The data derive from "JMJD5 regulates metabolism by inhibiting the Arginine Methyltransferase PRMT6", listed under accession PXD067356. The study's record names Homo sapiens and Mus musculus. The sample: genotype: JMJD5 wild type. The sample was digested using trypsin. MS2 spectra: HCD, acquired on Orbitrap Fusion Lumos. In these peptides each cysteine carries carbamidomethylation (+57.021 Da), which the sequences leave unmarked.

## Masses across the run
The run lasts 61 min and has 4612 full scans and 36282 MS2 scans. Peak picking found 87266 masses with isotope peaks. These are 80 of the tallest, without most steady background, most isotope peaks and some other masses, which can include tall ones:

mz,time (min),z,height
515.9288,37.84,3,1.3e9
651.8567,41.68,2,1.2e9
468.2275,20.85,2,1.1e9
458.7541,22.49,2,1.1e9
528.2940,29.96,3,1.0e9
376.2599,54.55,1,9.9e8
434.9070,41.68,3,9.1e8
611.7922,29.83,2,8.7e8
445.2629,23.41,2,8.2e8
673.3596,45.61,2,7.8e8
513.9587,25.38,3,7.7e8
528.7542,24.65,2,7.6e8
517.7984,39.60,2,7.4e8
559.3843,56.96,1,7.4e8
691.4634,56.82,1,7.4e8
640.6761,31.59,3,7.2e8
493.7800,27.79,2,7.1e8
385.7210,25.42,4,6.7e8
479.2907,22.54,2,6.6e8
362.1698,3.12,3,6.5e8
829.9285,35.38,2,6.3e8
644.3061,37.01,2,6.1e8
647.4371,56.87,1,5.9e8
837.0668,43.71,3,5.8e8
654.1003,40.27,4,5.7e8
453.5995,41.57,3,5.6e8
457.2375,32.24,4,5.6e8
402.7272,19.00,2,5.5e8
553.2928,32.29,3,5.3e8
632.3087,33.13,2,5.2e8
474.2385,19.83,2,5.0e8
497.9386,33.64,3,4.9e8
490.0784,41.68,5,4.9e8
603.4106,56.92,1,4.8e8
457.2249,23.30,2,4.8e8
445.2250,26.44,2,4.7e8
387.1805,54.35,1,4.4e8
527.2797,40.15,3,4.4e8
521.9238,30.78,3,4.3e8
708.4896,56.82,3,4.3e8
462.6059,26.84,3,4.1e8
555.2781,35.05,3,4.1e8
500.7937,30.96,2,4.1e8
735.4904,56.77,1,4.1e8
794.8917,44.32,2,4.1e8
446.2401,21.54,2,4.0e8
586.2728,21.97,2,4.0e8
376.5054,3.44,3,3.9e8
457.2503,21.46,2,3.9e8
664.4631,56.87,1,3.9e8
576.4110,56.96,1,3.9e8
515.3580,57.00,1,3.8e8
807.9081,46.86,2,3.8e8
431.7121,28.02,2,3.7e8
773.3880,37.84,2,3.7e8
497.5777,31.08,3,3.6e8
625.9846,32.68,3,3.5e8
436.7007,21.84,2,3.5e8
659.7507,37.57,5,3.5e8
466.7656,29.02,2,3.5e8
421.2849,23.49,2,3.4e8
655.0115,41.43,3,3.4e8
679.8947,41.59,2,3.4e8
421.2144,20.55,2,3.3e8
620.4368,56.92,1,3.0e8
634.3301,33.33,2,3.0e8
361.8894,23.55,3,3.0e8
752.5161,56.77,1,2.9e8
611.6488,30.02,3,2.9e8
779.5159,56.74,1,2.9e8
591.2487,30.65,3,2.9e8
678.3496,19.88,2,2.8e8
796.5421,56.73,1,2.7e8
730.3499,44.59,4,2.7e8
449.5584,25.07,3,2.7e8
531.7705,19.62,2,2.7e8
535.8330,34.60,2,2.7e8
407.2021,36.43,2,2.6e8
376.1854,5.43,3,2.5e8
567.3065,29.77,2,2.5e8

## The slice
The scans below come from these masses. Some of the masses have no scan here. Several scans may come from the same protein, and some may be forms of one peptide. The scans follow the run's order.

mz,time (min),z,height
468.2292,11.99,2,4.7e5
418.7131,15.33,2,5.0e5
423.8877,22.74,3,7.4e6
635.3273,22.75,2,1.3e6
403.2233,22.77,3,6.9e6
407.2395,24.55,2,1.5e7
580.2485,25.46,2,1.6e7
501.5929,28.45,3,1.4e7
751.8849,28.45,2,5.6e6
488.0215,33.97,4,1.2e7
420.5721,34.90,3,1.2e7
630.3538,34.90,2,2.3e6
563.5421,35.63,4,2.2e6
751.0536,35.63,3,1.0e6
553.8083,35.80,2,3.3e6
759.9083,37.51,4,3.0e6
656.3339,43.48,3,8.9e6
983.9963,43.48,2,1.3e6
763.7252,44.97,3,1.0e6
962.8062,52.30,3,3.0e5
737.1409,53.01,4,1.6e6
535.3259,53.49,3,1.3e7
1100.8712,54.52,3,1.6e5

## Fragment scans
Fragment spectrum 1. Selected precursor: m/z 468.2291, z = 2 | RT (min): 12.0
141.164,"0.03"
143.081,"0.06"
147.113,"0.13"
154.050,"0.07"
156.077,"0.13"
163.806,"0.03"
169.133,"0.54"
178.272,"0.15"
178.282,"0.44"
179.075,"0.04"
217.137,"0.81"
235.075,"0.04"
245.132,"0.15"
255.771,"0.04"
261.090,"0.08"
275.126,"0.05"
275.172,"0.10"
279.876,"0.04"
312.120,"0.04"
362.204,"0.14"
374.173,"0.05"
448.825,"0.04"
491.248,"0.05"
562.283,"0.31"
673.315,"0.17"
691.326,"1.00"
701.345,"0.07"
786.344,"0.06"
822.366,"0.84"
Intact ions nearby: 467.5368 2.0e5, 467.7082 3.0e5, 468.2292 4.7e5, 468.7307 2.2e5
Top candidate: IMEAESQK (0.99)
Assignments:
141.164,"0.03" ?
143.081,"0.06" ?
147.113,"0.13" y1
154.050,"0.07" ?
156.077,"0.13" ?
163.806,"0.03" ?
169.133,"0.54" ?
178.272,"0.15" ?
178.282,"0.44" ?
179.075,"0.04" ?
217.137,"0.81" a2
235.075,"0.04" ?
245.132,"0.15" b2
255.771,"0.04" ?
261.090,"0.08" int. ME
275.126,"0.05" ?
275.172,"0.10" y2
279.876,"0.04" ?
312.120,"0.04" ?
362.204,"0.14" y3
374.173,"0.05" b3
448.825,"0.04" ?
491.248,"0.05" y4
562.283,"0.31" y5
673.315,"0.17" y6-18
691.326,"1.00" y6
701.345,"0.07" ?
786.344,"0.06" ?
822.366,"0.84" y7

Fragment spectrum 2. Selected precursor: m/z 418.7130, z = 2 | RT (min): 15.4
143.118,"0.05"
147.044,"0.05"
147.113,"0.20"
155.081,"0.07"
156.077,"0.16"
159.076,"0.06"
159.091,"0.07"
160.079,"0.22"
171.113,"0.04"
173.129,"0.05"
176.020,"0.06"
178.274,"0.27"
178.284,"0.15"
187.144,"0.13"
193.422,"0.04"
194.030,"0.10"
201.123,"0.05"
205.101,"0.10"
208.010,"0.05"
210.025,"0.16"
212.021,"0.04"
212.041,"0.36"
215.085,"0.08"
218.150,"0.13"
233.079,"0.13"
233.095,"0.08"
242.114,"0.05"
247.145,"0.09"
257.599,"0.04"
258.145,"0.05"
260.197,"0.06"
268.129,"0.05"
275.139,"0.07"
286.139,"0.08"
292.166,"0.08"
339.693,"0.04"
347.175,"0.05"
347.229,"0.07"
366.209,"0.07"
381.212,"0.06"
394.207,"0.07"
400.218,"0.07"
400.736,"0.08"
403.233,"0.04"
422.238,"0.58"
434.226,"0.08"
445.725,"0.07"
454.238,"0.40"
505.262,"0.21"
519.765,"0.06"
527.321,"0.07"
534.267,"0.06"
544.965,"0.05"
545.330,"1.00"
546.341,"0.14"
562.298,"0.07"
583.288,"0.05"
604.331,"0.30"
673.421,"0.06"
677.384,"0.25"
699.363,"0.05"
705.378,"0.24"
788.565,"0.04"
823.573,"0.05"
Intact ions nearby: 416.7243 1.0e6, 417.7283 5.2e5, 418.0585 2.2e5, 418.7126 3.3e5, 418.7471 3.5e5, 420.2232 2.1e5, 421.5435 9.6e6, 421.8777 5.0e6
Top candidate: MTVASEAK (0.99)
Assignments:
143.118,"0.05" ?
147.044,"0.05" ?
147.113,"0.20" y1
155.081,"0.07" ?
156.077,"0.16" ?
159.076,"0.06" ?
159.091,"0.07" ?
160.079,"0.22" ?
171.113,"0.04" ?
173.129,"0.05" ?
176.020,"0.06" ?
178.274,"0.27" ?
178.284,"0.15" ?
187.144,"0.13" ?
193.422,"0.04" ?
194.030,"0.10" ?
201.123,"0.05" y2-17
205.101,"0.10" a2
208.010,"0.05" ?
210.025,"0.16" ?
212.021,"0.04" ?
212.041,"0.36" ?
215.085,"0.08" b2-18
218.150,"0.13" y2
233.079,"0.13" ?
233.095,"0.08" b2
242.114,"0.05" ?
247.145,"0.09" ?
257.599,"0.04" ?
258.145,"0.05" ?
260.197,"0.06" ?
268.129,"0.05" ?
275.139,"0.07" ?
286.139,"0.08" ?
292.166,"0.08" ?
339.693,"0.04" ?
347.175,"0.05" ?
347.229,"0.07" ?
366.209,"0.07" ?
381.212,"0.06" ?
394.207,"0.07" ?
400.218,"0.07" ?
400.736,"0.08" ?
403.233,"0.04" ?
422.238,"0.58" ?
434.226,"0.08" y4
445.725,"0.07" ?
454.238,"0.40" ?
505.262,"0.21" y5
519.765,"0.06" ?
527.321,"0.07" ?
534.267,"0.06" ?
544.965,"0.05" ?
545.330,"1.00" ?
546.341,"0.14" ?
562.298,"0.07" ?
583.288,"0.05" ?
604.331,"0.30" y6
673.421,"0.06" ?
677.384,"0.25" ?
699.363,"0.05" ?
705.378,"0.24" y7
788.565,"0.04" ?
823.573,"0.05" ?

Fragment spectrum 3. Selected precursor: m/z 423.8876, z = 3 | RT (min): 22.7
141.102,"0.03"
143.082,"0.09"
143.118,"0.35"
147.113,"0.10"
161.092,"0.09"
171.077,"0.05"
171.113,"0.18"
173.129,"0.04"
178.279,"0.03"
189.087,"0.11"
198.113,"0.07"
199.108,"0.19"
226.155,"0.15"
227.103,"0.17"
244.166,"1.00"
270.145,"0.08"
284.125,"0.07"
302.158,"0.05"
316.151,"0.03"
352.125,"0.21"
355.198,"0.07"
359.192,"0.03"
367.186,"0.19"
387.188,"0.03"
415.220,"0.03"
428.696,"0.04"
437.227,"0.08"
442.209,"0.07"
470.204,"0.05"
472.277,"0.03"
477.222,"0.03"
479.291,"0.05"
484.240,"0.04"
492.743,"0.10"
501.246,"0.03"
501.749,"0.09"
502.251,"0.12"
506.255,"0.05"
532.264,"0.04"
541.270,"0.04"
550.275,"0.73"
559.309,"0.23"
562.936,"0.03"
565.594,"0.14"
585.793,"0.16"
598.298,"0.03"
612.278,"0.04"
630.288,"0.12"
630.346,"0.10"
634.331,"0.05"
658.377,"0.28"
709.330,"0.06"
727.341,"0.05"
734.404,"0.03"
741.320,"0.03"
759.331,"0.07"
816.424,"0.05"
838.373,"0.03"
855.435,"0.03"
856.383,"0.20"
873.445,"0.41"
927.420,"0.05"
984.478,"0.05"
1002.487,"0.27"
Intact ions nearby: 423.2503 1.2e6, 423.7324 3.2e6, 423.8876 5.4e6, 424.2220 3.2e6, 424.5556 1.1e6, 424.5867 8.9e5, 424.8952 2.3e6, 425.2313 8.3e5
Top candidate: VAPEGWKEEPK (0.99)
Assignments:
141.102,"0.03" ?
143.082,"0.09" ?
143.118,"0.35" a2
147.113,"0.10" y1
161.092,"0.09" ?
171.077,"0.05" ?
171.113,"0.18" b2
173.129,"0.04" ?
178.279,"0.03" ?
189.087,"0.11" ?
198.113,"0.07" ?
199.108,"0.19" int. PE-28
226.155,"0.15" y2-18
227.103,"0.17" int. PE
244.166,"1.00" y2
270.145,"0.08" ?
284.125,"0.07" int. PEG
302.158,"0.05" ?
316.151,"0.03" ?
352.125,"0.21" ?
355.198,"0.07" y3-18
359.192,"0.03" ?
367.186,"0.19" y9^3+
387.188,"0.03" int. KEE
415.220,"0.03" ?
428.696,"0.04" ?
437.227,"0.08" y7^2+
442.209,"0.07" ?
470.204,"0.05" int. PEGW
472.277,"0.03" ?
477.222,"0.03" ?
479.291,"0.05" ?
484.240,"0.04" y4-18
492.743,"0.10" y8-18^2+
501.246,"0.03" int. EGWK
501.749,"0.09" y8^2+
502.251,"0.12" y4
506.255,"0.05" ?
532.264,"0.04" ?
541.270,"0.04" y9-18^2+
550.275,"0.73" y9^2+
559.309,"0.23" ?
562.936,"0.03" ?
565.594,"0.14" ?
585.793,"0.16" y10^2+
598.298,"0.03" int. PEGWK
612.278,"0.04" ?
630.288,"0.12" ?
630.346,"0.10" y5
634.331,"0.05" ?
658.377,"0.28" ?
709.330,"0.06" ?
727.341,"0.05" int. PEGWKE
734.404,"0.03" ?
741.320,"0.03" ?
759.331,"0.07" ?
816.424,"0.05" y6
838.373,"0.03" ?
855.435,"0.03" y7-18
856.383,"0.20" ?
873.445,"0.41" y7
927.420,"0.05" ?
984.478,"0.05" y8-18
1002.487,"0.27" y8
Likely also present: STVSLDPK, 2+, precursor 423.73. Ions: b2 189.087, y3 359.192, y4 472.277, y5 559.309, y6 658.377

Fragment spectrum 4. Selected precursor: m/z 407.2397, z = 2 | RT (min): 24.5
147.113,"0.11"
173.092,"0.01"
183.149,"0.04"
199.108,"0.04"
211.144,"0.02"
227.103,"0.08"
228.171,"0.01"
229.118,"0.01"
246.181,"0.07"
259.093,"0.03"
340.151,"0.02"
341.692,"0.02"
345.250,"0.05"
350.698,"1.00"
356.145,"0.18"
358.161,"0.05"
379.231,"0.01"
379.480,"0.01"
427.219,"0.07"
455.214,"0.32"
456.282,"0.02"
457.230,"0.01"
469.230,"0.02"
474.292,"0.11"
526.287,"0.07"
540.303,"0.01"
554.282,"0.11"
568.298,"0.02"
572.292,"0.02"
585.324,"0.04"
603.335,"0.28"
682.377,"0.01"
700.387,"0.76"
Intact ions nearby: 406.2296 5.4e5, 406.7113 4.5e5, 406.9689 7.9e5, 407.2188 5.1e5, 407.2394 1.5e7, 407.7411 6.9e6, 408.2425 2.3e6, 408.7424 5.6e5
Top candidate: LPEEVVK (0.99)
Assignments:
147.113,"0.11" y1
173.092,"0.01" ?
183.149,"0.04" a2
199.108,"0.04" int. PE-28
211.144,"0.02" b2
227.103,"0.08" int. PE
228.171,"0.01" y2-18
229.118,"0.01" int. EV
246.181,"0.07" y2
259.093,"0.03" int. EE
340.151,"0.02" int. EEV-18
341.692,"0.02" y6-18^2+
345.250,"0.05" y3
350.698,"1.00" y6^2+
356.145,"0.18" int. PEE
358.161,"0.05" int. EEV
379.231,"0.01" ?
379.480,"0.01" ?
427.219,"0.07" ?
455.214,"0.32" int. PEEV
456.282,"0.02" y4-18
457.230,"0.01" int. EEVV
469.230,"0.02" b4
474.292,"0.11" y4
526.287,"0.07" ?
540.303,"0.01" a5
554.282,"0.11" int. PEEVV
568.298,"0.02" b5
572.292,"0.02" ?
585.324,"0.04" y5-18
603.335,"0.28" y5
682.377,"0.01" y6-18
700.387,"0.76" y6

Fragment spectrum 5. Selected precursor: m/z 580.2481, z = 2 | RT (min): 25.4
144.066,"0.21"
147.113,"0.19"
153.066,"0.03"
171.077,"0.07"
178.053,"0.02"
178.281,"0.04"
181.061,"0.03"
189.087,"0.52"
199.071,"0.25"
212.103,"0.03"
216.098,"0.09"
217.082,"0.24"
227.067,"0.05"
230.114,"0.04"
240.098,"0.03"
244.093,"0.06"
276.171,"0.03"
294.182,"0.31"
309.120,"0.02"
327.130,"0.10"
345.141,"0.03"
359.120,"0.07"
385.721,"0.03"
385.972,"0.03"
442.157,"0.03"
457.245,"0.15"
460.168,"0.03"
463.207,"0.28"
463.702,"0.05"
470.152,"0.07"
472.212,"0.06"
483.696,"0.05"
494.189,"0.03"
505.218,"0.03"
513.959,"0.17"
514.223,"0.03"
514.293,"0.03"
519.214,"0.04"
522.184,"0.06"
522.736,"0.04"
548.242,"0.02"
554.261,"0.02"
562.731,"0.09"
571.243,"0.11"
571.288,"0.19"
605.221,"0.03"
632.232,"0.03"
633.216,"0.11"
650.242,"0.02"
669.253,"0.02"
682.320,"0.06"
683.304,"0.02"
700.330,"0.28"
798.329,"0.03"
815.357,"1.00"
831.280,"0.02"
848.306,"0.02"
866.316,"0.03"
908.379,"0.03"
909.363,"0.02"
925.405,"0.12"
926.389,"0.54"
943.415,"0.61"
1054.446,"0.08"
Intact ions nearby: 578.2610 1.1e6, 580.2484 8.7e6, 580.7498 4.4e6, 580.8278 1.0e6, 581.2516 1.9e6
Top candidate: DTQDENYFK (0.99)
Assignments:
144.066,"0.21" ?
147.113,"0.19" y1
153.066,"0.03" ?
171.077,"0.07" ?
178.053,"0.02" ?
178.281,"0.04" ?
181.061,"0.03" ?
189.087,"0.52" a2
199.071,"0.25" b2-18
212.103,"0.03" int. TQ-18
216.098,"0.09" int. QD-28
217.082,"0.24" b2
227.067,"0.05" ?
230.114,"0.04" int. TQ
240.098,"0.03" ?
244.093,"0.06" int. QD
276.171,"0.03" y2-18
294.182,"0.31" y2
309.120,"0.02" ?
327.130,"0.10" b3-18
345.141,"0.03" b3
359.120,"0.07" int. DEN
385.721,"0.03" ?
385.972,"0.03" ?
442.157,"0.03" b4-18
457.245,"0.15" y3
460.168,"0.03" b4
463.207,"0.28" y7-18^2+
463.702,"0.05" y7-17^2+
470.152,"0.07" ?
472.212,"0.06" y7^2+
483.696,"0.05" ?
494.189,"0.03" ?
505.218,"0.03" ?
513.959,"0.17" ?
514.223,"0.03" y8-17^2+
514.293,"0.03" ?
519.214,"0.04" ?
522.184,"0.06" int. DENY
522.736,"0.04" y8^2+
548.242,"0.02" ?
554.261,"0.02" y4-17
562.731,"0.09" ?
571.243,"0.11" prec-18^2+
571.288,"0.19" y4
605.221,"0.03" ?
632.232,"0.03" ?
633.216,"0.11" ?
650.242,"0.02" ?
669.253,"0.02" ?
682.320,"0.06" y5-18
683.304,"0.02" y5-17
700.330,"0.28" y5
798.329,"0.03" y6-17
815.357,"1.00" y6
831.280,"0.02" ?
848.306,"0.02" b7-18
866.316,"0.03" b7
908.379,"0.03" ?
909.363,"0.02" ?
925.405,"0.12" y7-18
926.389,"0.54" y7-17
943.415,"0.61" y7
1054.446,"0.08" ?

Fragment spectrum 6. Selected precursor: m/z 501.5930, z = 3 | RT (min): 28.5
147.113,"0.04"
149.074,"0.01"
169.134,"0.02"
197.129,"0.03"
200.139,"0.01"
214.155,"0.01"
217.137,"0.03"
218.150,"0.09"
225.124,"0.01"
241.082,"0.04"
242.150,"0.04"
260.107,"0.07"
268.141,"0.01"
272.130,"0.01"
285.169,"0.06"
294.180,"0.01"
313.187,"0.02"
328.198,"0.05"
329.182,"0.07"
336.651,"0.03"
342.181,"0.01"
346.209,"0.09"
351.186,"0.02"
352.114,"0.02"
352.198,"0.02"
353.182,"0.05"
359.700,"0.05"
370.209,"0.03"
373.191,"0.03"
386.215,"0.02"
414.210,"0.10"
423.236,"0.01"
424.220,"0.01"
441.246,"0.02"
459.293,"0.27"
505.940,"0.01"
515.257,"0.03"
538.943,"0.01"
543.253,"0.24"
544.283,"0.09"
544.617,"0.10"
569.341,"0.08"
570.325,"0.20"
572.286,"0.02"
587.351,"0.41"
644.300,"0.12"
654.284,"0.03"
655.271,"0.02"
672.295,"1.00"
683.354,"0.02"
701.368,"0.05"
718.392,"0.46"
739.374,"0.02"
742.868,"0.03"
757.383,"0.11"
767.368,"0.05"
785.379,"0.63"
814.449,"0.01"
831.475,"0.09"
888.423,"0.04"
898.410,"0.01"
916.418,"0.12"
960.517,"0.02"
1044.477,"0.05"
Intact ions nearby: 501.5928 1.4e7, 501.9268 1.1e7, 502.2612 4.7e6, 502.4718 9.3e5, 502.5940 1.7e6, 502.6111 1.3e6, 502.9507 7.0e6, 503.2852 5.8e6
Top candidate: RQEEELMQLQAK (0.99)
Assignments:
147.113,"0.04" y1
149.074,"0.01" ?
169.134,"0.02" ?
197.129,"0.03" ?
200.139,"0.01" y2-18
214.155,"0.01" int. QL-28
217.137,"0.03" ?
218.150,"0.09" y2
225.124,"0.01" ?
241.082,"0.04" ?
242.150,"0.04" int. QL
260.107,"0.07" int. MQ
268.141,"0.01" b2-17
272.130,"0.01" b4^2+
285.169,"0.06" b2
294.180,"0.01" y5^2+
313.187,"0.02" int. LQA
328.198,"0.05" y3-18
329.182,"0.07" y3-17
336.651,"0.03" b5^2+
342.181,"0.01" ?
346.209,"0.09" y3
351.186,"0.02" y6-17^2+
352.114,"0.02" ?
352.198,"0.02" ?
353.182,"0.05" ?
359.700,"0.05" y6^2+
370.209,"0.03" int. QLQ
373.191,"0.03" int. LMQ
386.215,"0.02" a3
414.210,"0.10" b3
423.236,"0.01" ?
424.220,"0.01" ?
441.246,"0.02" int. QLQA
459.293,"0.27" y4
505.940,"0.01" ?
515.257,"0.03" a4
538.943,"0.01" ?
543.253,"0.24" b4
544.283,"0.09" ?
544.617,"0.10" ?
569.341,"0.08" ?
570.325,"0.20" y5-17
572.286,"0.02" ?
587.351,"0.41" y5
644.300,"0.12" a5
654.284,"0.03" b5-18
655.271,"0.02" b5-17
672.295,"1.00" b5
683.354,"0.02" ?
701.368,"0.05" y6-17
718.392,"0.46" y6
739.374,"0.02" ?
742.868,"0.03" ?
757.383,"0.11" a6
767.368,"0.05" b6-18
785.379,"0.63" b6
814.449,"0.01" y7-17
831.475,"0.09" y7
888.423,"0.04" a7
898.410,"0.01" b7-18
916.418,"0.12" b7
960.517,"0.02" y8
1044.477,"0.05" b8

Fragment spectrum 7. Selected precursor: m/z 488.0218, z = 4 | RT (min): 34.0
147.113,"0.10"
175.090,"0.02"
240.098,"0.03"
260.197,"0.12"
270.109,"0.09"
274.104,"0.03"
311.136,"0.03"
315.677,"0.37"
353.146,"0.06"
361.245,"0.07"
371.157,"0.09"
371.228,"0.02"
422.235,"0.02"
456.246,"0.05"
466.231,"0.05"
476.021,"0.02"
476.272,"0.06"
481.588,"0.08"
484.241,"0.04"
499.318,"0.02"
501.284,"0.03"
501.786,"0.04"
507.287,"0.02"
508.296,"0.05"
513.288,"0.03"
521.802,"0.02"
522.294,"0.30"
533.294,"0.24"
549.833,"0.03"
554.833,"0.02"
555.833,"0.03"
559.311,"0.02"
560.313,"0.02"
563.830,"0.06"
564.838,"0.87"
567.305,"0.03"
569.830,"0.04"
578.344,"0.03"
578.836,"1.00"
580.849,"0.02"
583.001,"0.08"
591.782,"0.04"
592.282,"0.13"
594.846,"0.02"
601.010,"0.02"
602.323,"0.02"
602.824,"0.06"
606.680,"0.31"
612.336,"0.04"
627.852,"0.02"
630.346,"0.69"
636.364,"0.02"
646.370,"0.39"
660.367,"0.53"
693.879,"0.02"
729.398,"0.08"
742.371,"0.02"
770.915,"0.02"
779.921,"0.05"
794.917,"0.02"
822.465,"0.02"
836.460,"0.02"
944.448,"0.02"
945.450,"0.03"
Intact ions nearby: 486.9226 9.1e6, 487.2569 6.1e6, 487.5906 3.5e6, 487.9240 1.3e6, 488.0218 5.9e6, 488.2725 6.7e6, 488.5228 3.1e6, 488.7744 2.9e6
Top candidate: MALRQSRLSLYPGDTIK (0.99)
Assignments:
147.113,"0.10" y1
175.090,"0.02" a2
240.098,"0.03" ?
260.197,"0.12" y2
270.109,"0.09" int. PGD
274.104,"0.03" int. GDT
311.136,"0.03" ?
315.677,"0.37" y6^2+
353.146,"0.06" ?
361.245,"0.07" y3
371.157,"0.09" int. PGDT
371.228,"0.02" ?
422.235,"0.02" b7^2+
456.246,"0.05" ?
466.231,"0.05" ?
476.021,"0.02" ?
476.272,"0.06" y4
481.588,"0.08" ?
484.241,"0.04" int. PGDTI
499.318,"0.02" ?
501.284,"0.03" ?
501.786,"0.04" ?
507.287,"0.02" ?
508.296,"0.05" ?
513.288,"0.03" b9-18^2+
521.802,"0.02" ?
522.294,"0.30" b9^2+
533.294,"0.24" y5
549.833,"0.03" ?
554.833,"0.02" ?
555.833,"0.03" ?
559.311,"0.02" ?
560.313,"0.02" ?
563.830,"0.06" ?
564.838,"0.87" ?
567.305,"0.03" ?
569.830,"0.04" b10-18^2+
578.344,"0.03" ?
578.836,"1.00" b10^2+
580.849,"0.02" ?
583.001,"0.08" y15^3+
591.782,"0.04" ?
592.282,"0.13" ?
594.846,"0.02" ?
601.010,"0.02" ?
602.323,"0.02" ?
602.824,"0.06" ?
606.680,"0.31" y16^3+
612.336,"0.04" y6-18
627.852,"0.02" ?
630.346,"0.69" y6
636.364,"0.02" ?
646.370,"0.39" ?
660.367,"0.53" b11^2+
693.879,"0.02" ?
729.398,"0.08" ?
742.371,"0.02" ?
770.915,"0.02" ?
779.921,"0.05" ?
794.917,"0.02" b14^2+
822.465,"0.02" ?
836.460,"0.02" ?
944.448,"0.02" ?
945.450,"0.03" ?

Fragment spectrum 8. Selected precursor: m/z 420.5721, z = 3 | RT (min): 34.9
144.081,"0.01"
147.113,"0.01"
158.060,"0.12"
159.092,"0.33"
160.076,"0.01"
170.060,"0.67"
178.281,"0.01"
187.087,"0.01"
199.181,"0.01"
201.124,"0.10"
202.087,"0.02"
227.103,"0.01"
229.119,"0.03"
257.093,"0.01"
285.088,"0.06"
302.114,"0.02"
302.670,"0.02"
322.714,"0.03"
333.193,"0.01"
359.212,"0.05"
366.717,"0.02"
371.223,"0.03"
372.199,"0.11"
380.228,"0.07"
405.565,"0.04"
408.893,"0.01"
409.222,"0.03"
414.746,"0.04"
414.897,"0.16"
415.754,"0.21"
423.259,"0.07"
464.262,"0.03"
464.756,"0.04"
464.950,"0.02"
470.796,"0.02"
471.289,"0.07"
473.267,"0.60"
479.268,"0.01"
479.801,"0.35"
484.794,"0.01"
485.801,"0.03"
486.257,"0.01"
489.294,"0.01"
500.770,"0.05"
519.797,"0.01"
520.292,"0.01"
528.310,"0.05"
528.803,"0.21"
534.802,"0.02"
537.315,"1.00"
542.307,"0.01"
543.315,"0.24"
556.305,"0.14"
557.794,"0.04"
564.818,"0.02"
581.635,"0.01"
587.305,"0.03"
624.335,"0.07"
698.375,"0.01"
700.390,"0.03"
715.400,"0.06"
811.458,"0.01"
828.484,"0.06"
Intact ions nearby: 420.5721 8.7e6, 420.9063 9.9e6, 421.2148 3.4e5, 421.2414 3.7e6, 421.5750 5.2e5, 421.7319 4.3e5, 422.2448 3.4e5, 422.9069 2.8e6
Top candidate: WDILSRRWK (0.99)
Assignments:
144.081,"0.01" ?
147.113,"0.01" y1
158.060,"0.12" ?
159.092,"0.33" immonium W
160.076,"0.01" ?
170.060,"0.67" ?
178.281,"0.01" ?
187.087,"0.01" ?
199.181,"0.01" ?
201.124,"0.10" int. LS
202.087,"0.02" ?
227.103,"0.01" ?
229.119,"0.03" int. DI
257.093,"0.01" ?
285.088,"0.06" ?
302.114,"0.02" b2
302.670,"0.02" ?
322.714,"0.03" ?
333.193,"0.01" y2
359.212,"0.05" ?
366.717,"0.02" y5^2+
371.223,"0.03" ?
372.199,"0.11" ?
380.228,"0.07" ?
405.565,"0.04" ?
408.893,"0.01" ?
409.222,"0.03" ?
414.746,"0.04" y6-17^2+
414.897,"0.16" prec-17^3+
415.754,"0.21" ?
423.259,"0.07" y6^2+
464.262,"0.03" b7^2+
464.756,"0.04" ?
464.950,"0.02" ?
470.796,"0.02" y7-18^2+
471.289,"0.07" y7-17^2+
473.267,"0.60" ?
479.268,"0.01" ?
479.801,"0.35" y7^2+
484.794,"0.01" ?
485.801,"0.03" ?
486.257,"0.01" ?
489.294,"0.01" y3
500.770,"0.05" ?
519.797,"0.01" ?
520.292,"0.01" ?
528.310,"0.05" y8-18^2+
528.803,"0.21" y8-17^2+
534.802,"0.02" ?
537.315,"1.00" y8^2+
542.307,"0.01" ?
543.315,"0.24" ?
556.305,"0.14" ?
557.794,"0.04" ?
564.818,"0.02" ?
581.635,"0.01" ?
587.305,"0.03" ?
624.335,"0.07" ?
698.375,"0.01" ?
700.390,"0.03" ?
715.400,"0.06" y5-17
811.458,"0.01" ?
828.484,"0.06" y6-17

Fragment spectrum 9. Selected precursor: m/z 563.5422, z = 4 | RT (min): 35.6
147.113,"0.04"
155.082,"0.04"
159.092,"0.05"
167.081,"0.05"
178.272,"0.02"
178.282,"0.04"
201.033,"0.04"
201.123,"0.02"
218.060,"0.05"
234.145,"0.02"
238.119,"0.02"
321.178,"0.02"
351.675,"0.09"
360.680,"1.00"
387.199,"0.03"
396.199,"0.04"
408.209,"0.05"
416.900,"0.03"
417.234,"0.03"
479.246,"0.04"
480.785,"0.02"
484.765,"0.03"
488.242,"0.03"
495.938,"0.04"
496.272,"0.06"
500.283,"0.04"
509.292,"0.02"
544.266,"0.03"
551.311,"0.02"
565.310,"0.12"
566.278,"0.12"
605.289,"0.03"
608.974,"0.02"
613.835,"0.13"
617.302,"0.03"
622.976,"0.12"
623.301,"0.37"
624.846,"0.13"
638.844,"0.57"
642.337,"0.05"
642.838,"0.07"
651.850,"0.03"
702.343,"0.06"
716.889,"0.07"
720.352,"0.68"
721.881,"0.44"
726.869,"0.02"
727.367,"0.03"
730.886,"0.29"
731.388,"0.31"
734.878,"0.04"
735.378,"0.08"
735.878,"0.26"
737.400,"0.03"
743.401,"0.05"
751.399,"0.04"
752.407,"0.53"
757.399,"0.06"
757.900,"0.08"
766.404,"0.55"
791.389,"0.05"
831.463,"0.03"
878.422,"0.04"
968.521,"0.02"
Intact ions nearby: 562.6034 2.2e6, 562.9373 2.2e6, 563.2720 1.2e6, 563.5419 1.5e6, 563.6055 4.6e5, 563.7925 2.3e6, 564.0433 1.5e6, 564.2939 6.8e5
Top candidate: RTEIISRSWFPSAPGSASSSK (0.99)
Assignments:
147.113,"0.04" y1
155.082,"0.04" int. PG
159.092,"0.05" immonium W
167.081,"0.05" ?
178.272,"0.02" ?
178.282,"0.04" ?
201.033,"0.04" ?
201.123,"0.02" int. IS
218.060,"0.05" ?
234.145,"0.02" y2
238.119,"0.02" ?
321.178,"0.02" y3
351.675,"0.09" y8-18^2+
360.680,"1.00" y8^2+
387.199,"0.03" b3
396.199,"0.04" y9^2+
408.209,"0.05" y4
416.900,"0.03" ?
417.234,"0.03" ?
479.246,"0.04" y5
480.785,"0.02" ?
484.765,"0.03" ?
488.242,"0.03" y11^2+
495.938,"0.04" ?
496.272,"0.06" ?
500.283,"0.04" b4
509.292,"0.02" ?
544.266,"0.03" ?
551.311,"0.02" ?
565.310,"0.12" b9^2+
566.278,"0.12" y6
605.289,"0.03" y7-18
608.974,"0.02" ?
613.835,"0.13" ?
617.302,"0.03" ?
622.976,"0.12" ?
623.301,"0.37" y7
624.846,"0.13" ?
638.844,"0.57" b10^2+
642.337,"0.05" ?
642.838,"0.07" ?
651.850,"0.03" ?
702.343,"0.06" ?
716.889,"0.07" ?
720.352,"0.68" y8
721.881,"0.44" b12-18^2+
726.869,"0.02" ?
727.367,"0.03" ?
730.886,"0.29" b12^2+
731.388,"0.31" b12^2+ isotope
734.878,"0.04" ?
735.378,"0.08" ?
735.878,"0.26" ?
737.400,"0.03" ?
743.401,"0.05" ?
751.399,"0.04" ?
752.407,"0.53" ?
757.399,"0.06" b13-18^2+
757.900,"0.08" b13-18^2+ isotope
766.404,"0.55" b13^2+
791.389,"0.05" y9
831.463,"0.03" ?
878.422,"0.04" y10
968.521,"0.02" ?

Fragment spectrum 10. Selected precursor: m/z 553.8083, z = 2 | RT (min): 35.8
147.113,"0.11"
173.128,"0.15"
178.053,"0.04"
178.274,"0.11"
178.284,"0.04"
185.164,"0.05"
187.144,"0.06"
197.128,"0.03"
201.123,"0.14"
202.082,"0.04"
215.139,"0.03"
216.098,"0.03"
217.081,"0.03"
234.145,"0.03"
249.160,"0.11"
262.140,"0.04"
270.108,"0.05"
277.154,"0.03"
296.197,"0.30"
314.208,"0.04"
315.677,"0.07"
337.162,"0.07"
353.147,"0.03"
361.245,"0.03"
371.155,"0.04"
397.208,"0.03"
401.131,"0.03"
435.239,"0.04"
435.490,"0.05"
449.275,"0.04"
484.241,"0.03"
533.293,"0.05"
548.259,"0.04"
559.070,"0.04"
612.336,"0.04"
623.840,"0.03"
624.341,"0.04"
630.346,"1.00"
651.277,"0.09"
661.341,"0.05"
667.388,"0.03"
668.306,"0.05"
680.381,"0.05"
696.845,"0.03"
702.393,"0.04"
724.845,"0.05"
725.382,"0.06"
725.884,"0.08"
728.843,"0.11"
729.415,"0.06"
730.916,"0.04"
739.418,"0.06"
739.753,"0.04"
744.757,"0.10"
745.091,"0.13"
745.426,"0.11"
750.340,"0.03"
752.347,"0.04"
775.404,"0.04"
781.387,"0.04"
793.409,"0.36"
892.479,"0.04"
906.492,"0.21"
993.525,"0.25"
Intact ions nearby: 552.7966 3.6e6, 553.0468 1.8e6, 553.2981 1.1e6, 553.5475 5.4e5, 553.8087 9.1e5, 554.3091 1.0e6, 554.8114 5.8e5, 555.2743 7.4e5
Against scan 7, this peptide measures about 842.46 Da lighter. The peaks in common include that scan's y1, y3, y5, y6 and y6^2+.
Top candidate: LSLYPGDTIK (0.99)
Assignments:
147.113,"0.11" y1
173.128,"0.15" a2
178.053,"0.04" ?
178.274,"0.11" ?
178.284,"0.04" ?
185.164,"0.05" ?
187.144,"0.06" int. TI-28
197.128,"0.03" int. TI-18
201.123,"0.14" b2
202.082,"0.04" ?
215.139,"0.03" int. TI
216.098,"0.03" ?
217.081,"0.03" int. DT
234.145,"0.03" ?
249.160,"0.11" int. LY-28
262.140,"0.04" ?
270.108,"0.05" int. PGD
277.154,"0.03" int. LY
296.197,"0.30" b3-18
314.208,"0.04" b3
315.677,"0.07" y6^2+
337.162,"0.07" ?
353.147,"0.03" ?
361.245,"0.03" y3
371.155,"0.04" int. PGDT
397.208,"0.03" y7^2+
401.131,"0.03" ?
435.239,"0.04" ?
435.490,"0.05" ?
449.275,"0.04" ?
484.241,"0.03" int. PGDTI
533.293,"0.05" y5
548.259,"0.04" ?
559.070,"0.04" ?
612.336,"0.04" y6-18
623.840,"0.03" ?
624.341,"0.04" ?
630.346,"1.00" y6
651.277,"0.09" ?
661.341,"0.05" ?
667.388,"0.03" ?
668.306,"0.05" ?
680.381,"0.05" ?
696.845,"0.03" ?
702.393,"0.04" ?
724.845,"0.05" ?
725.382,"0.06" ?
725.884,"0.08" ?
728.843,"0.11" ?
729.415,"0.06" ?
730.916,"0.04" ?
739.418,"0.06" ?
739.753,"0.04" ?
744.757,"0.10" ?
745.091,"0.13" ?
745.426,"0.11" ?
750.340,"0.03" ?
752.347,"0.04" ?
775.404,"0.04" y7-18
781.387,"0.04" ?
793.409,"0.36" y7
892.479,"0.04" ?
906.492,"0.21" y8
993.525,"0.25" y9
Likely also present: AQHPNIVTVREIVVGSNMDK, 4+, precursor 552.55. Ions: y2 262.140, b3 337.162, b5 548.259, y6 651.277, b6 661.341, y7 750.340

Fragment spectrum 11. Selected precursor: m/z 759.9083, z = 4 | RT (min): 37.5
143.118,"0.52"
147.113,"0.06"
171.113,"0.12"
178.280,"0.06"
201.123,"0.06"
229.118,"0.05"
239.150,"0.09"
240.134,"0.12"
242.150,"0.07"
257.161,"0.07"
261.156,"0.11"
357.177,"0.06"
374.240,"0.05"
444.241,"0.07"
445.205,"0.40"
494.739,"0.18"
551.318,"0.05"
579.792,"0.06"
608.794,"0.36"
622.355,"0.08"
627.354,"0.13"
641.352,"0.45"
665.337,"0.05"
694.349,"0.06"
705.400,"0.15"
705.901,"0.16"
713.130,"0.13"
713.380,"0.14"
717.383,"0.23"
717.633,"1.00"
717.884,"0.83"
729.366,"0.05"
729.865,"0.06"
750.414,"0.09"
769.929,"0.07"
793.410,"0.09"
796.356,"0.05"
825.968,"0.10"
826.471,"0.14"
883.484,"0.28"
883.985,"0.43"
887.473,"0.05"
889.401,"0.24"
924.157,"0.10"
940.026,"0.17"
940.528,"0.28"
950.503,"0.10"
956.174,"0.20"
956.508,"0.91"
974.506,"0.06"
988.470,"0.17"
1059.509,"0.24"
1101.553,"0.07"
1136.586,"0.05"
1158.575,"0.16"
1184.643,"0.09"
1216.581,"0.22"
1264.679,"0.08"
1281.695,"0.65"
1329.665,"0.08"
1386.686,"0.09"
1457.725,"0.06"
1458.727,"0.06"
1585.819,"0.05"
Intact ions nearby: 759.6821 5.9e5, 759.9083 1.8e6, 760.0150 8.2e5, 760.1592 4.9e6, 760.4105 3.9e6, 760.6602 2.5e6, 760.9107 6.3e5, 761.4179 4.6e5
Top candidate: GLPTGRSSTSDVLDIQKPPLSHQTFLNK (0.99)
Assignments:
143.118,"0.52" a2
147.113,"0.06" y1
171.113,"0.12" b2
178.280,"0.06" ?
201.123,"0.06" int. LS
229.118,"0.05" int. LD
239.150,"0.09" ?
240.134,"0.12" ?
242.150,"0.07" int. IQ
257.161,"0.07" int. QK
261.156,"0.11" y2
357.177,"0.06" int. DIQ
374.240,"0.05" y3
444.241,"0.07" y7^2+
445.205,"0.40" ?
494.739,"0.18" ?
551.318,"0.05" ?
579.792,"0.06" b12^2+
608.794,"0.36" ?
622.355,"0.08" y5
627.354,"0.13" ?
641.352,"0.45" y11^2+
665.337,"0.05" ?
694.349,"0.06" ?
705.400,"0.15" y12^2+
705.901,"0.16" y12^2+ isotope
713.130,"0.13" ?
713.380,"0.14" ?
717.383,"0.23" b21^3+
717.633,"1.00" ?
717.884,"0.83" ?
729.366,"0.05" ?
729.865,"0.06" ?
750.414,"0.09" y6
769.929,"0.07" ?
793.410,"0.09" ?
796.356,"0.05" ?
825.968,"0.10" y14^2+
826.471,"0.14" y14^2+ isotope
883.484,"0.28" y15^2+
883.985,"0.43" y15^2+ isotope
887.473,"0.05" y7
889.401,"0.24" ?
924.157,"0.10" ?
940.026,"0.17" y16^2+
940.528,"0.28" y16^2+ isotope
950.503,"0.10" ?
956.174,"0.20" y26^3+
956.508,"0.91" ?
974.506,"0.06" y8
988.470,"0.17" ?
1059.509,"0.24" b11
1101.553,"0.07" ?
1136.586,"0.05" ?
1158.575,"0.16" b12
1184.643,"0.09" y10
1216.581,"0.22" ?
1264.679,"0.08" y11-17
1281.695,"0.65" y11
1329.665,"0.08" ?
1386.686,"0.09" b14
1457.725,"0.06" ?
1458.727,"0.06" ?
1585.819,"0.05" ?

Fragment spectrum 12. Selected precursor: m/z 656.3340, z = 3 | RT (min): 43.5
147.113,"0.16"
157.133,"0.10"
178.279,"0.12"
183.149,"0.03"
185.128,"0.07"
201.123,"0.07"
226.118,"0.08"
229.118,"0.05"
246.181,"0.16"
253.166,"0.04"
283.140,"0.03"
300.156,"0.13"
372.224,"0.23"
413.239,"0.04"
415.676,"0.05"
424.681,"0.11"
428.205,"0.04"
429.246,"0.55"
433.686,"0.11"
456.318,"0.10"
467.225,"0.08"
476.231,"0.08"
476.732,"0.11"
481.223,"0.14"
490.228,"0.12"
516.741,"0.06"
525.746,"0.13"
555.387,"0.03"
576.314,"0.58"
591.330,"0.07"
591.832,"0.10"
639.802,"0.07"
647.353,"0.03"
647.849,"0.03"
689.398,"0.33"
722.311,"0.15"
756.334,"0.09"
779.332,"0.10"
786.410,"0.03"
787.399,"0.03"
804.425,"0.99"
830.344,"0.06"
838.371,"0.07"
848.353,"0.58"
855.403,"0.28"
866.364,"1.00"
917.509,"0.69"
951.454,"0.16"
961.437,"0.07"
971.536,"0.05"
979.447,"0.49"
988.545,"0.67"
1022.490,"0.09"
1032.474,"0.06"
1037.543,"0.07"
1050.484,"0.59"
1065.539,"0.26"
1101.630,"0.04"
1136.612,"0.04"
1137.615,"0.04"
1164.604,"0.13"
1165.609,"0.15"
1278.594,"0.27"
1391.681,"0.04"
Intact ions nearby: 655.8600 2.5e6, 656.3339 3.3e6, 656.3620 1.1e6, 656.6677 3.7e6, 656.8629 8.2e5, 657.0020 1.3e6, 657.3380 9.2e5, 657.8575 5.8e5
Top candidate: EARYSDGSIALDIFGPQK (0.99)
Assignments:
147.113,"0.16" y1
157.133,"0.10" int. IA-28
178.279,"0.12" ?
183.149,"0.03" ?
185.128,"0.07" int. IA
201.123,"0.07" int. SI
226.118,"0.08" int. PQ
229.118,"0.05" int. LD
246.181,"0.16" ?
253.166,"0.04" ?
283.140,"0.03" int. GPQ
300.156,"0.13" int. ALD
372.224,"0.23" y3
413.239,"0.04" int. IALD
415.676,"0.05" ?
424.681,"0.11" b8-18^2+
428.205,"0.04" ?
429.246,"0.55" y4
433.686,"0.11" b8^2+
456.318,"0.10" ?
467.225,"0.08" ?
476.231,"0.08" ?
476.732,"0.11" ?
481.223,"0.14" b9-18^2+
490.228,"0.12" b9^2+
516.741,"0.06" b10-18^2+
525.746,"0.13" b10^2+
555.387,"0.03" ?
576.314,"0.58" y5
591.330,"0.07" ?
591.832,"0.10" ?
639.802,"0.07" b12^2+
647.353,"0.03" ?
647.849,"0.03" ?
689.398,"0.33" y6
722.311,"0.15" b6
756.334,"0.09" ?
779.332,"0.10" b7
786.410,"0.03" y7-18
787.399,"0.03" y7-17
804.425,"0.99" y7
830.344,"0.06" ?
838.371,"0.07" a8
848.353,"0.58" b8-18
855.403,"0.28" ?
866.364,"1.00" b8
917.509,"0.69" y8
951.454,"0.16" a9
961.437,"0.07" b9-18
971.536,"0.05" ?
979.447,"0.49" b9
988.545,"0.67" y9
1022.490,"0.09" a10
1032.474,"0.06" b10-18
1037.543,"0.07" ?
1050.484,"0.59" b10
1065.539,"0.26" ?
1101.630,"0.04" y10
1136.612,"0.04" ?
1137.615,"0.04" ?
1164.604,"0.13" ?
1165.609,"0.15" ?
1278.594,"0.27" b12
1391.681,"0.04" b13

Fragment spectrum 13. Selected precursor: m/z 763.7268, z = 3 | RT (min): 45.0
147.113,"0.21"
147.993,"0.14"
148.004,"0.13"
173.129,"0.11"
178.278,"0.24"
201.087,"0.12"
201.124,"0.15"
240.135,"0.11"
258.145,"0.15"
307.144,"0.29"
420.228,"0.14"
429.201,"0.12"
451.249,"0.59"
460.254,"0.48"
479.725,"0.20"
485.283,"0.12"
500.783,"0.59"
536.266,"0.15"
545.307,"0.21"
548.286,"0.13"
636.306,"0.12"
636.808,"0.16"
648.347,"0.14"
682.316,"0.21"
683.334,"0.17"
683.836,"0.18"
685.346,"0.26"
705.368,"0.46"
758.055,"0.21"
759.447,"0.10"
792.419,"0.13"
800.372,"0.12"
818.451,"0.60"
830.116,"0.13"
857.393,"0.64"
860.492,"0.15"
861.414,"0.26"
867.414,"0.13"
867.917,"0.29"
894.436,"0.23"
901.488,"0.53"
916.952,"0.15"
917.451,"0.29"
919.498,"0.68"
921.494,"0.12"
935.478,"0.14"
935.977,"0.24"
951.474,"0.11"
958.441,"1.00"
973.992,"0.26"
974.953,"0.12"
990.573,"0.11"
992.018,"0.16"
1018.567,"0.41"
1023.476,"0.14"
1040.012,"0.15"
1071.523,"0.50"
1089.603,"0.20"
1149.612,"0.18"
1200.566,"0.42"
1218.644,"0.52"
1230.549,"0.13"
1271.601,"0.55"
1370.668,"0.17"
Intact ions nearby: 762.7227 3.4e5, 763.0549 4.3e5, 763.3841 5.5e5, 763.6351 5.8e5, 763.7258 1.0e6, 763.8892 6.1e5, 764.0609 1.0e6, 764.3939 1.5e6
Top candidate: (carb)-RLATYGITVAELTGDHQLCK (0.55)
Assignments:
147.113,"0.21" y1
147.993,"0.14" ?
148.004,"0.13" ?
173.129,"0.11" int. TV-28
178.278,"0.24" ?
201.087,"0.12" int. AE
201.124,"0.15" int. TV
240.135,"0.11" ?
258.145,"0.15" ?
307.144,"0.29" y2
420.228,"0.14" y3
429.201,"0.12" y7^2+
451.249,"0.59" b8-18^2+
460.254,"0.48" b8^2+
479.725,"0.20" y8^2+
485.283,"0.12" b4
500.783,"0.59" b9-18^2+
536.266,"0.15" y9^2+
545.307,"0.21" b10^2+
548.286,"0.13" y4
636.306,"0.12" y11^2+
636.808,"0.16" y11^2+ isotope
648.347,"0.14" b5
682.316,"0.21" ?
683.334,"0.17" ?
683.836,"0.18" ?
685.346,"0.26" y5
705.368,"0.46" b6
758.055,"0.21" prec-17^3+
759.447,"0.10" ?
792.419,"0.13" ?
800.372,"0.12" y6
818.451,"0.60" b7
830.116,"0.13" ?
857.393,"0.64" y7
860.492,"0.15" ?
861.414,"0.26" ?
867.414,"0.13" ?
867.917,"0.29" ?
894.436,"0.23" y16-17^2+
901.488,"0.53" b8-18
916.952,"0.15" ?
917.451,"0.29" ?
919.498,"0.68" b8
921.494,"0.12" ?
935.478,"0.14" b17^2+
935.977,"0.24" b17^2+ isotope
951.474,"0.11" ?
958.441,"1.00" y8
973.992,"0.26" ?
974.953,"0.12" ?
990.573,"0.11" a9
992.018,"0.16" b18^2+
1018.567,"0.41" b9
1023.476,"0.14" ?
1040.012,"0.15" ?
1071.523,"0.50" y9
1089.603,"0.20" b10
1149.612,"0.18" ?
1200.566,"0.42" y10
1218.644,"0.52" b11
1230.549,"0.13" ?
1271.601,"0.55" y11
1370.668,"0.17" y12

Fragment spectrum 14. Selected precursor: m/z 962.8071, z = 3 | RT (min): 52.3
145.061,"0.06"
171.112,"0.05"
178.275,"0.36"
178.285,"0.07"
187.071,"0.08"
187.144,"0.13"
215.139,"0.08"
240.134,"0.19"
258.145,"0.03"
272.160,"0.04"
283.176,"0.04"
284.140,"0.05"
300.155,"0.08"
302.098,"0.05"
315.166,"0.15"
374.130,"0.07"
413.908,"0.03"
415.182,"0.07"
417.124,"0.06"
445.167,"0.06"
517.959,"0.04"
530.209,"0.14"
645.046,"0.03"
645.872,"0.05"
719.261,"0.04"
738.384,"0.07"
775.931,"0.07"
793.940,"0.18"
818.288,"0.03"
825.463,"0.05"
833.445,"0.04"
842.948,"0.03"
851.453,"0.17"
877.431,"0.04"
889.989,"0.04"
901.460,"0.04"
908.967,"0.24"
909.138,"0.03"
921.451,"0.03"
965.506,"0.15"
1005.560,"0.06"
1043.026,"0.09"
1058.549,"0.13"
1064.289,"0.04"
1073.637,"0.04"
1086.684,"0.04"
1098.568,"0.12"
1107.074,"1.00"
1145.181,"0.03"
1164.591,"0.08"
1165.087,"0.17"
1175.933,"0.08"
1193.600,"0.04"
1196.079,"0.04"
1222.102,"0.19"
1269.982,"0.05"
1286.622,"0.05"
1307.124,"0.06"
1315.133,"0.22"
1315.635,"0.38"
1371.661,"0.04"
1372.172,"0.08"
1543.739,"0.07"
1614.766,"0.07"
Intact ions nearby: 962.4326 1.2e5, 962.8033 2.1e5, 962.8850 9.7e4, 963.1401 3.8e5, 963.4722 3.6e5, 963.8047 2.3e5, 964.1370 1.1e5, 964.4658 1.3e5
Top candidate: (carb)-TLGEDDPWLDDTAAWIERSRQLQK (0.40)
Assignments:
145.061,"0.06" b1
171.112,"0.05" int. LG
178.275,"0.36" ?
178.285,"0.07" ?
187.071,"0.08" int. GE
187.144,"0.13" ?
215.139,"0.08" ?
240.134,"0.19" b2-18
258.145,"0.03" b2
272.160,"0.04" ?
283.176,"0.04" ?
284.140,"0.05" int. PW
300.155,"0.08" int. LGE
302.098,"0.05" int. GED
315.166,"0.15" b3
374.130,"0.07" ?
413.908,"0.03" ?
415.182,"0.07" int. LGED
417.124,"0.06" int. GEDD
445.167,"0.06" ?
517.959,"0.04" ?
530.209,"0.14" ?
645.046,"0.03" ?
645.872,"0.05" ?
719.261,"0.04" ?
738.384,"0.07" ?
775.931,"0.07" ?
793.940,"0.18" y13^2+
818.288,"0.03" ?
825.463,"0.05" ?
833.445,"0.04" ?
842.948,"0.03" y14-17^2+
851.453,"0.17" y14^2+
877.431,"0.04" ?
889.989,"0.04" ?
901.460,"0.04" ?
908.967,"0.24" y15^2+
909.138,"0.03" ?
921.451,"0.03" ?
965.506,"0.15" y16^2+
1005.560,"0.06" ?
1043.026,"0.09" ?
1058.549,"0.13" y17^2+
1064.289,"0.04" ?
1073.637,"0.04" ?
1086.684,"0.04" ?
1098.568,"0.12" y18-17^2+
1107.074,"1.00" y18^2+
1145.181,"0.03" ?
1164.591,"0.08" y19^2+
1165.087,"0.17" y19^2+ isotope
1175.933,"0.08" ?
1193.600,"0.04" ?
1196.079,"0.04" ?
1222.102,"0.19" y20^2+
1269.982,"0.05" ?
1286.622,"0.05" y21^2+
1307.124,"0.06" ?
1315.133,"0.22" y22^2+
1315.635,"0.38" y22^2+ isotope
1371.661,"0.04" ?
1372.172,"0.08" ?
1543.739,"0.07" ?
1614.766,"0.07" ?

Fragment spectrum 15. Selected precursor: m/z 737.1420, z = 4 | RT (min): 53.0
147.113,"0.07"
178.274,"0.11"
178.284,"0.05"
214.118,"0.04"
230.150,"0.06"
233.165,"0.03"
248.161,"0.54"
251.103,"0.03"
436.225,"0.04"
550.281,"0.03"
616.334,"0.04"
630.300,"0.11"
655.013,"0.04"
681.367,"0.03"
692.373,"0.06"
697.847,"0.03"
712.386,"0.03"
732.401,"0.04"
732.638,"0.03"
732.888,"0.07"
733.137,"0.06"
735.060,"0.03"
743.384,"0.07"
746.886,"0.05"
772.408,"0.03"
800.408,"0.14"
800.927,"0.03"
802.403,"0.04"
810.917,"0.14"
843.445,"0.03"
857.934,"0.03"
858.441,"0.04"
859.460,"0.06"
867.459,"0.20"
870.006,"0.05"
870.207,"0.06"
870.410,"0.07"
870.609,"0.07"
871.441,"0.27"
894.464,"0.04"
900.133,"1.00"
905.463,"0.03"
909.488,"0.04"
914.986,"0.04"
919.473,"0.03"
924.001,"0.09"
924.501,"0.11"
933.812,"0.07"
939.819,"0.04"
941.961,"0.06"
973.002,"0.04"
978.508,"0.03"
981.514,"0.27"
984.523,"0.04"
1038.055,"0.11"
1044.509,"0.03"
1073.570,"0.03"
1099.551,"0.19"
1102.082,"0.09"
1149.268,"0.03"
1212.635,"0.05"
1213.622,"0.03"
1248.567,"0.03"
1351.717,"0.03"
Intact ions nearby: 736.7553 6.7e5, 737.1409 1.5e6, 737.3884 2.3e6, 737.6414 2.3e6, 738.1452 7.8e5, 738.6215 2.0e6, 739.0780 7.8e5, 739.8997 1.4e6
Top candidate: GRWTELGALDILQMLGRAGRPQYDTK (0.99)
Assignments:
147.113,"0.07" y1
178.274,"0.11" ?
178.284,"0.05" ?
214.118,"0.04" ?
230.150,"0.06" y2-18
233.165,"0.03" ?
248.161,"0.54" y2
251.103,"0.03" ?
436.225,"0.04" b8^2+
550.281,"0.03" b10^2+
616.334,"0.04" y16^3+
630.300,"0.11" b5
655.013,"0.04" ?
681.367,"0.03" y12^2+
692.373,"0.06" y18^3+
697.847,"0.03" ?
712.386,"0.03" ?
732.401,"0.04" b20^3+
732.638,"0.03" prec-18^4+
732.888,"0.07" prec-17^4+
733.137,"0.06" prec-17^4+ isotope
735.060,"0.03" y20^3+
743.384,"0.07" b6
746.886,"0.05" y13^2+
772.408,"0.03" a7
800.408,"0.14" b7
800.927,"0.03" ?
802.403,"0.04" y14-17^2+
810.917,"0.14" y14^2+
843.445,"0.03" a8
857.934,"0.03" ?
858.441,"0.04" ?
859.460,"0.06" ?
867.459,"0.20" y15^2+
870.006,"0.05" ?
870.207,"0.06" ?
870.410,"0.07" ?
870.609,"0.07" ?
871.441,"0.27" b8
894.464,"0.04" ?
900.133,"1.00" b24^3+
905.463,"0.03" ?
909.488,"0.04" ?
914.986,"0.04" ?
919.473,"0.03" ?
924.001,"0.09" y16^2+
924.501,"0.11" y16^2+ isotope
933.812,"0.07" b25^3+
939.819,"0.04" ?
941.961,"0.06" ?
973.002,"0.04" y17-17^2+
978.508,"0.03" ?
981.514,"0.27" y17^2+
984.523,"0.04" b9
1038.055,"0.11" y18^2+
1044.509,"0.03" ?
1073.570,"0.03" y19^2+
1099.551,"0.19" b10
1102.082,"0.09" y20^2+
1149.268,"0.03" ?
1212.635,"0.05" b11
1213.622,"0.03" ?
1248.567,"0.03" ?
1351.717,"0.03" ?

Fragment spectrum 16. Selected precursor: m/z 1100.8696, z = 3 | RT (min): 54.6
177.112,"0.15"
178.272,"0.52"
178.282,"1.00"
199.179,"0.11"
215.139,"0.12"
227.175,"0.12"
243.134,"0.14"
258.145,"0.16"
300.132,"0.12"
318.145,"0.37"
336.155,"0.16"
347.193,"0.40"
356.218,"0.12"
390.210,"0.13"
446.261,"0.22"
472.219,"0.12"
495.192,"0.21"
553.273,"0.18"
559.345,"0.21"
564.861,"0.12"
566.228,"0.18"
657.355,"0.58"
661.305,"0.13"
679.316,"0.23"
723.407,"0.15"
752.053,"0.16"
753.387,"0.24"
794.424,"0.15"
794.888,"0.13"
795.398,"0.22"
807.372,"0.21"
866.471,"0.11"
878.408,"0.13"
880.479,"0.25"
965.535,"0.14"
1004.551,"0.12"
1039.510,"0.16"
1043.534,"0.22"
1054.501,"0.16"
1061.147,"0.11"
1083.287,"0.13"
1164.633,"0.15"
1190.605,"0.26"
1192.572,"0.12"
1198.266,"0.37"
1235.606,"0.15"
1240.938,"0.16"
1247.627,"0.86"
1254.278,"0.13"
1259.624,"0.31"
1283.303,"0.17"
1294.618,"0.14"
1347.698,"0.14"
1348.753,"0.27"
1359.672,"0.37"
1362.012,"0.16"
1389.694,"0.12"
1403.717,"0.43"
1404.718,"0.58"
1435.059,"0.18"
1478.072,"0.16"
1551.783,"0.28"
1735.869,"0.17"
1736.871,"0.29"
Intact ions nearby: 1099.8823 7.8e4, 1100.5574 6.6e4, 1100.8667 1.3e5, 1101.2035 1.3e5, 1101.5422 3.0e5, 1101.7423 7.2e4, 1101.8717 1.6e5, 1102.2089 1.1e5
Top candidate: AFM(ox)EALQAGADISMIGQFGVGFYSAYLVAEK (0.90)
Assignments:
177.112,"0.15" ?
178.272,"0.52" ?
178.282,"1.00" ?
199.179,"0.11" ?
215.139,"0.12" ?
227.175,"0.12" ?
243.134,"0.14" ?
258.145,"0.16" y2-18
300.132,"0.12" ?
318.145,"0.37" ?
336.155,"0.16" ?
347.193,"0.40" y3
356.218,"0.12" ?
390.210,"0.13" ?
446.261,"0.22" y4
472.219,"0.12" ?
495.192,"0.21" b4
553.273,"0.18" ?
559.345,"0.21" y5
564.861,"0.12" ?
566.228,"0.18" b5
657.355,"0.58" ?
661.305,"0.13" b6-18
679.316,"0.23" b6
723.407,"0.15" ?
752.053,"0.16" ?
753.387,"0.24" ?
794.424,"0.15" ?
794.888,"0.13" ?
795.398,"0.22" ?
807.372,"0.21" b7
866.471,"0.11" ?
878.408,"0.13" b8
880.479,"0.25" y8
965.535,"0.14" ?
1004.551,"0.12" ?
1039.510,"0.16" ?
1043.534,"0.22" y9
1054.501,"0.16" ?
1061.147,"0.11" ?
1083.287,"0.13" ?
1164.633,"0.15" ?
1190.605,"0.26" y10
1192.572,"0.12" ?
1198.266,"0.37" ?
1235.606,"0.15" ?
1240.938,"0.16" ?
1247.627,"0.86" y11
1254.278,"0.13" ?
1259.624,"0.31" ?
1283.303,"0.17" ?
1294.618,"0.14" ?
1347.698,"0.14" ?
1348.753,"0.27" ?
1359.672,"0.37" y26-17^2+
1362.012,"0.16" ?
1389.694,"0.12" ?
1403.717,"0.43" y13
1404.718,"0.58" y13 isotope
1435.059,"0.18" ?
1478.072,"0.16" ?
1551.783,"0.28" ?
1735.869,"0.17" y16
1736.871,"0.29" y16 isotope

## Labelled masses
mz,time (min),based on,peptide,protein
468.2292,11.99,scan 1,IMEAESQK,FAN1
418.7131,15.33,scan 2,MTVASEAK,FAN1
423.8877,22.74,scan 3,VAPEGWKEEPK,PTPN13
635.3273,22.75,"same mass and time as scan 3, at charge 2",VAPEGWKEEPK,PTPN13
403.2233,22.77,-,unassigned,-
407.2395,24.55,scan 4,LPEEVVK,SNRNP200
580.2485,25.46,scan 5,DTQDENYFK,PTPN13
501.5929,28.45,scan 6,RQEEELMQLQAK,PTPN13
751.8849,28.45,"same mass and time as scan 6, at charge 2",RQEEELMQLQAK,PTPN13
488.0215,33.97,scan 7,MALRQSRLSLYPGDTIK,PTPN13
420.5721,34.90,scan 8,WDILSRRWK,SNRNP200
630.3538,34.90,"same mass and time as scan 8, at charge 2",WDILSRRWK,SNRNP200
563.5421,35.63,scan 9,RTEIISRSWFPSAPGSASSSK,YJU2B
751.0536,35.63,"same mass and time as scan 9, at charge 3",RTEIISRSWFPSAPGSASSSK,YJU2B
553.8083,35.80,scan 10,LSLYPGDTIK,PTPN13
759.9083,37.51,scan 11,GLPTGRSSTSDVLDIQKPPLSHQTFLNK,PTPN13
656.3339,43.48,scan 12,EARYSDGSIALDIFGPQK,PTPN13
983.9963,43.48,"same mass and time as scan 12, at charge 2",EARYSDGSIALDIFGPQK,PTPN13
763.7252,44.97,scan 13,(carb)-RLATYGITVAELTGDHQLCK (uncertain),"SNRNP200, if the peptide is right"
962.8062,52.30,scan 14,(carb)-TLGEDDPWLDDTAAWIERSRQLQK (only a guess),"SART1, if the peptide is right"
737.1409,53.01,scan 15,GRWTELGALDILQMLGRAGRPQYDTK,SNRNP200
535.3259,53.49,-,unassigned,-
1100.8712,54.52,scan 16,AFM(ox)EALQAGADISMIGQFGVGFYSAYLVAEK,HSP90AA1 (or a close relative)

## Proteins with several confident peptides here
- Scans 1 and 2: 2 peptides of Fanconi-associated nuclease 1 (FAN1, Q9Y2M0). These scans cover residues 236-243 and 306-313 of its 1017 residues.
- Scans 3, 5, 6, 7, 10, 11 and 12: 7 peptides of Tyrosine-protein phosphatase non-receptor type 13 (PTPN13, Q12923). These scans cover residues 208-235, 248-256, 341-358, 482-510 and 635-645 of its 2485 residues.
- Scans 4, 8 and 15: 3 peptides of U5 small nuclear ribonucleoprotein 200 kDa helicase (SNRNP200, O75643). These scans cover residues 839-864, 1135-1141 and 1432-1440 of its 2136 residues. Scan 13 may belong here too.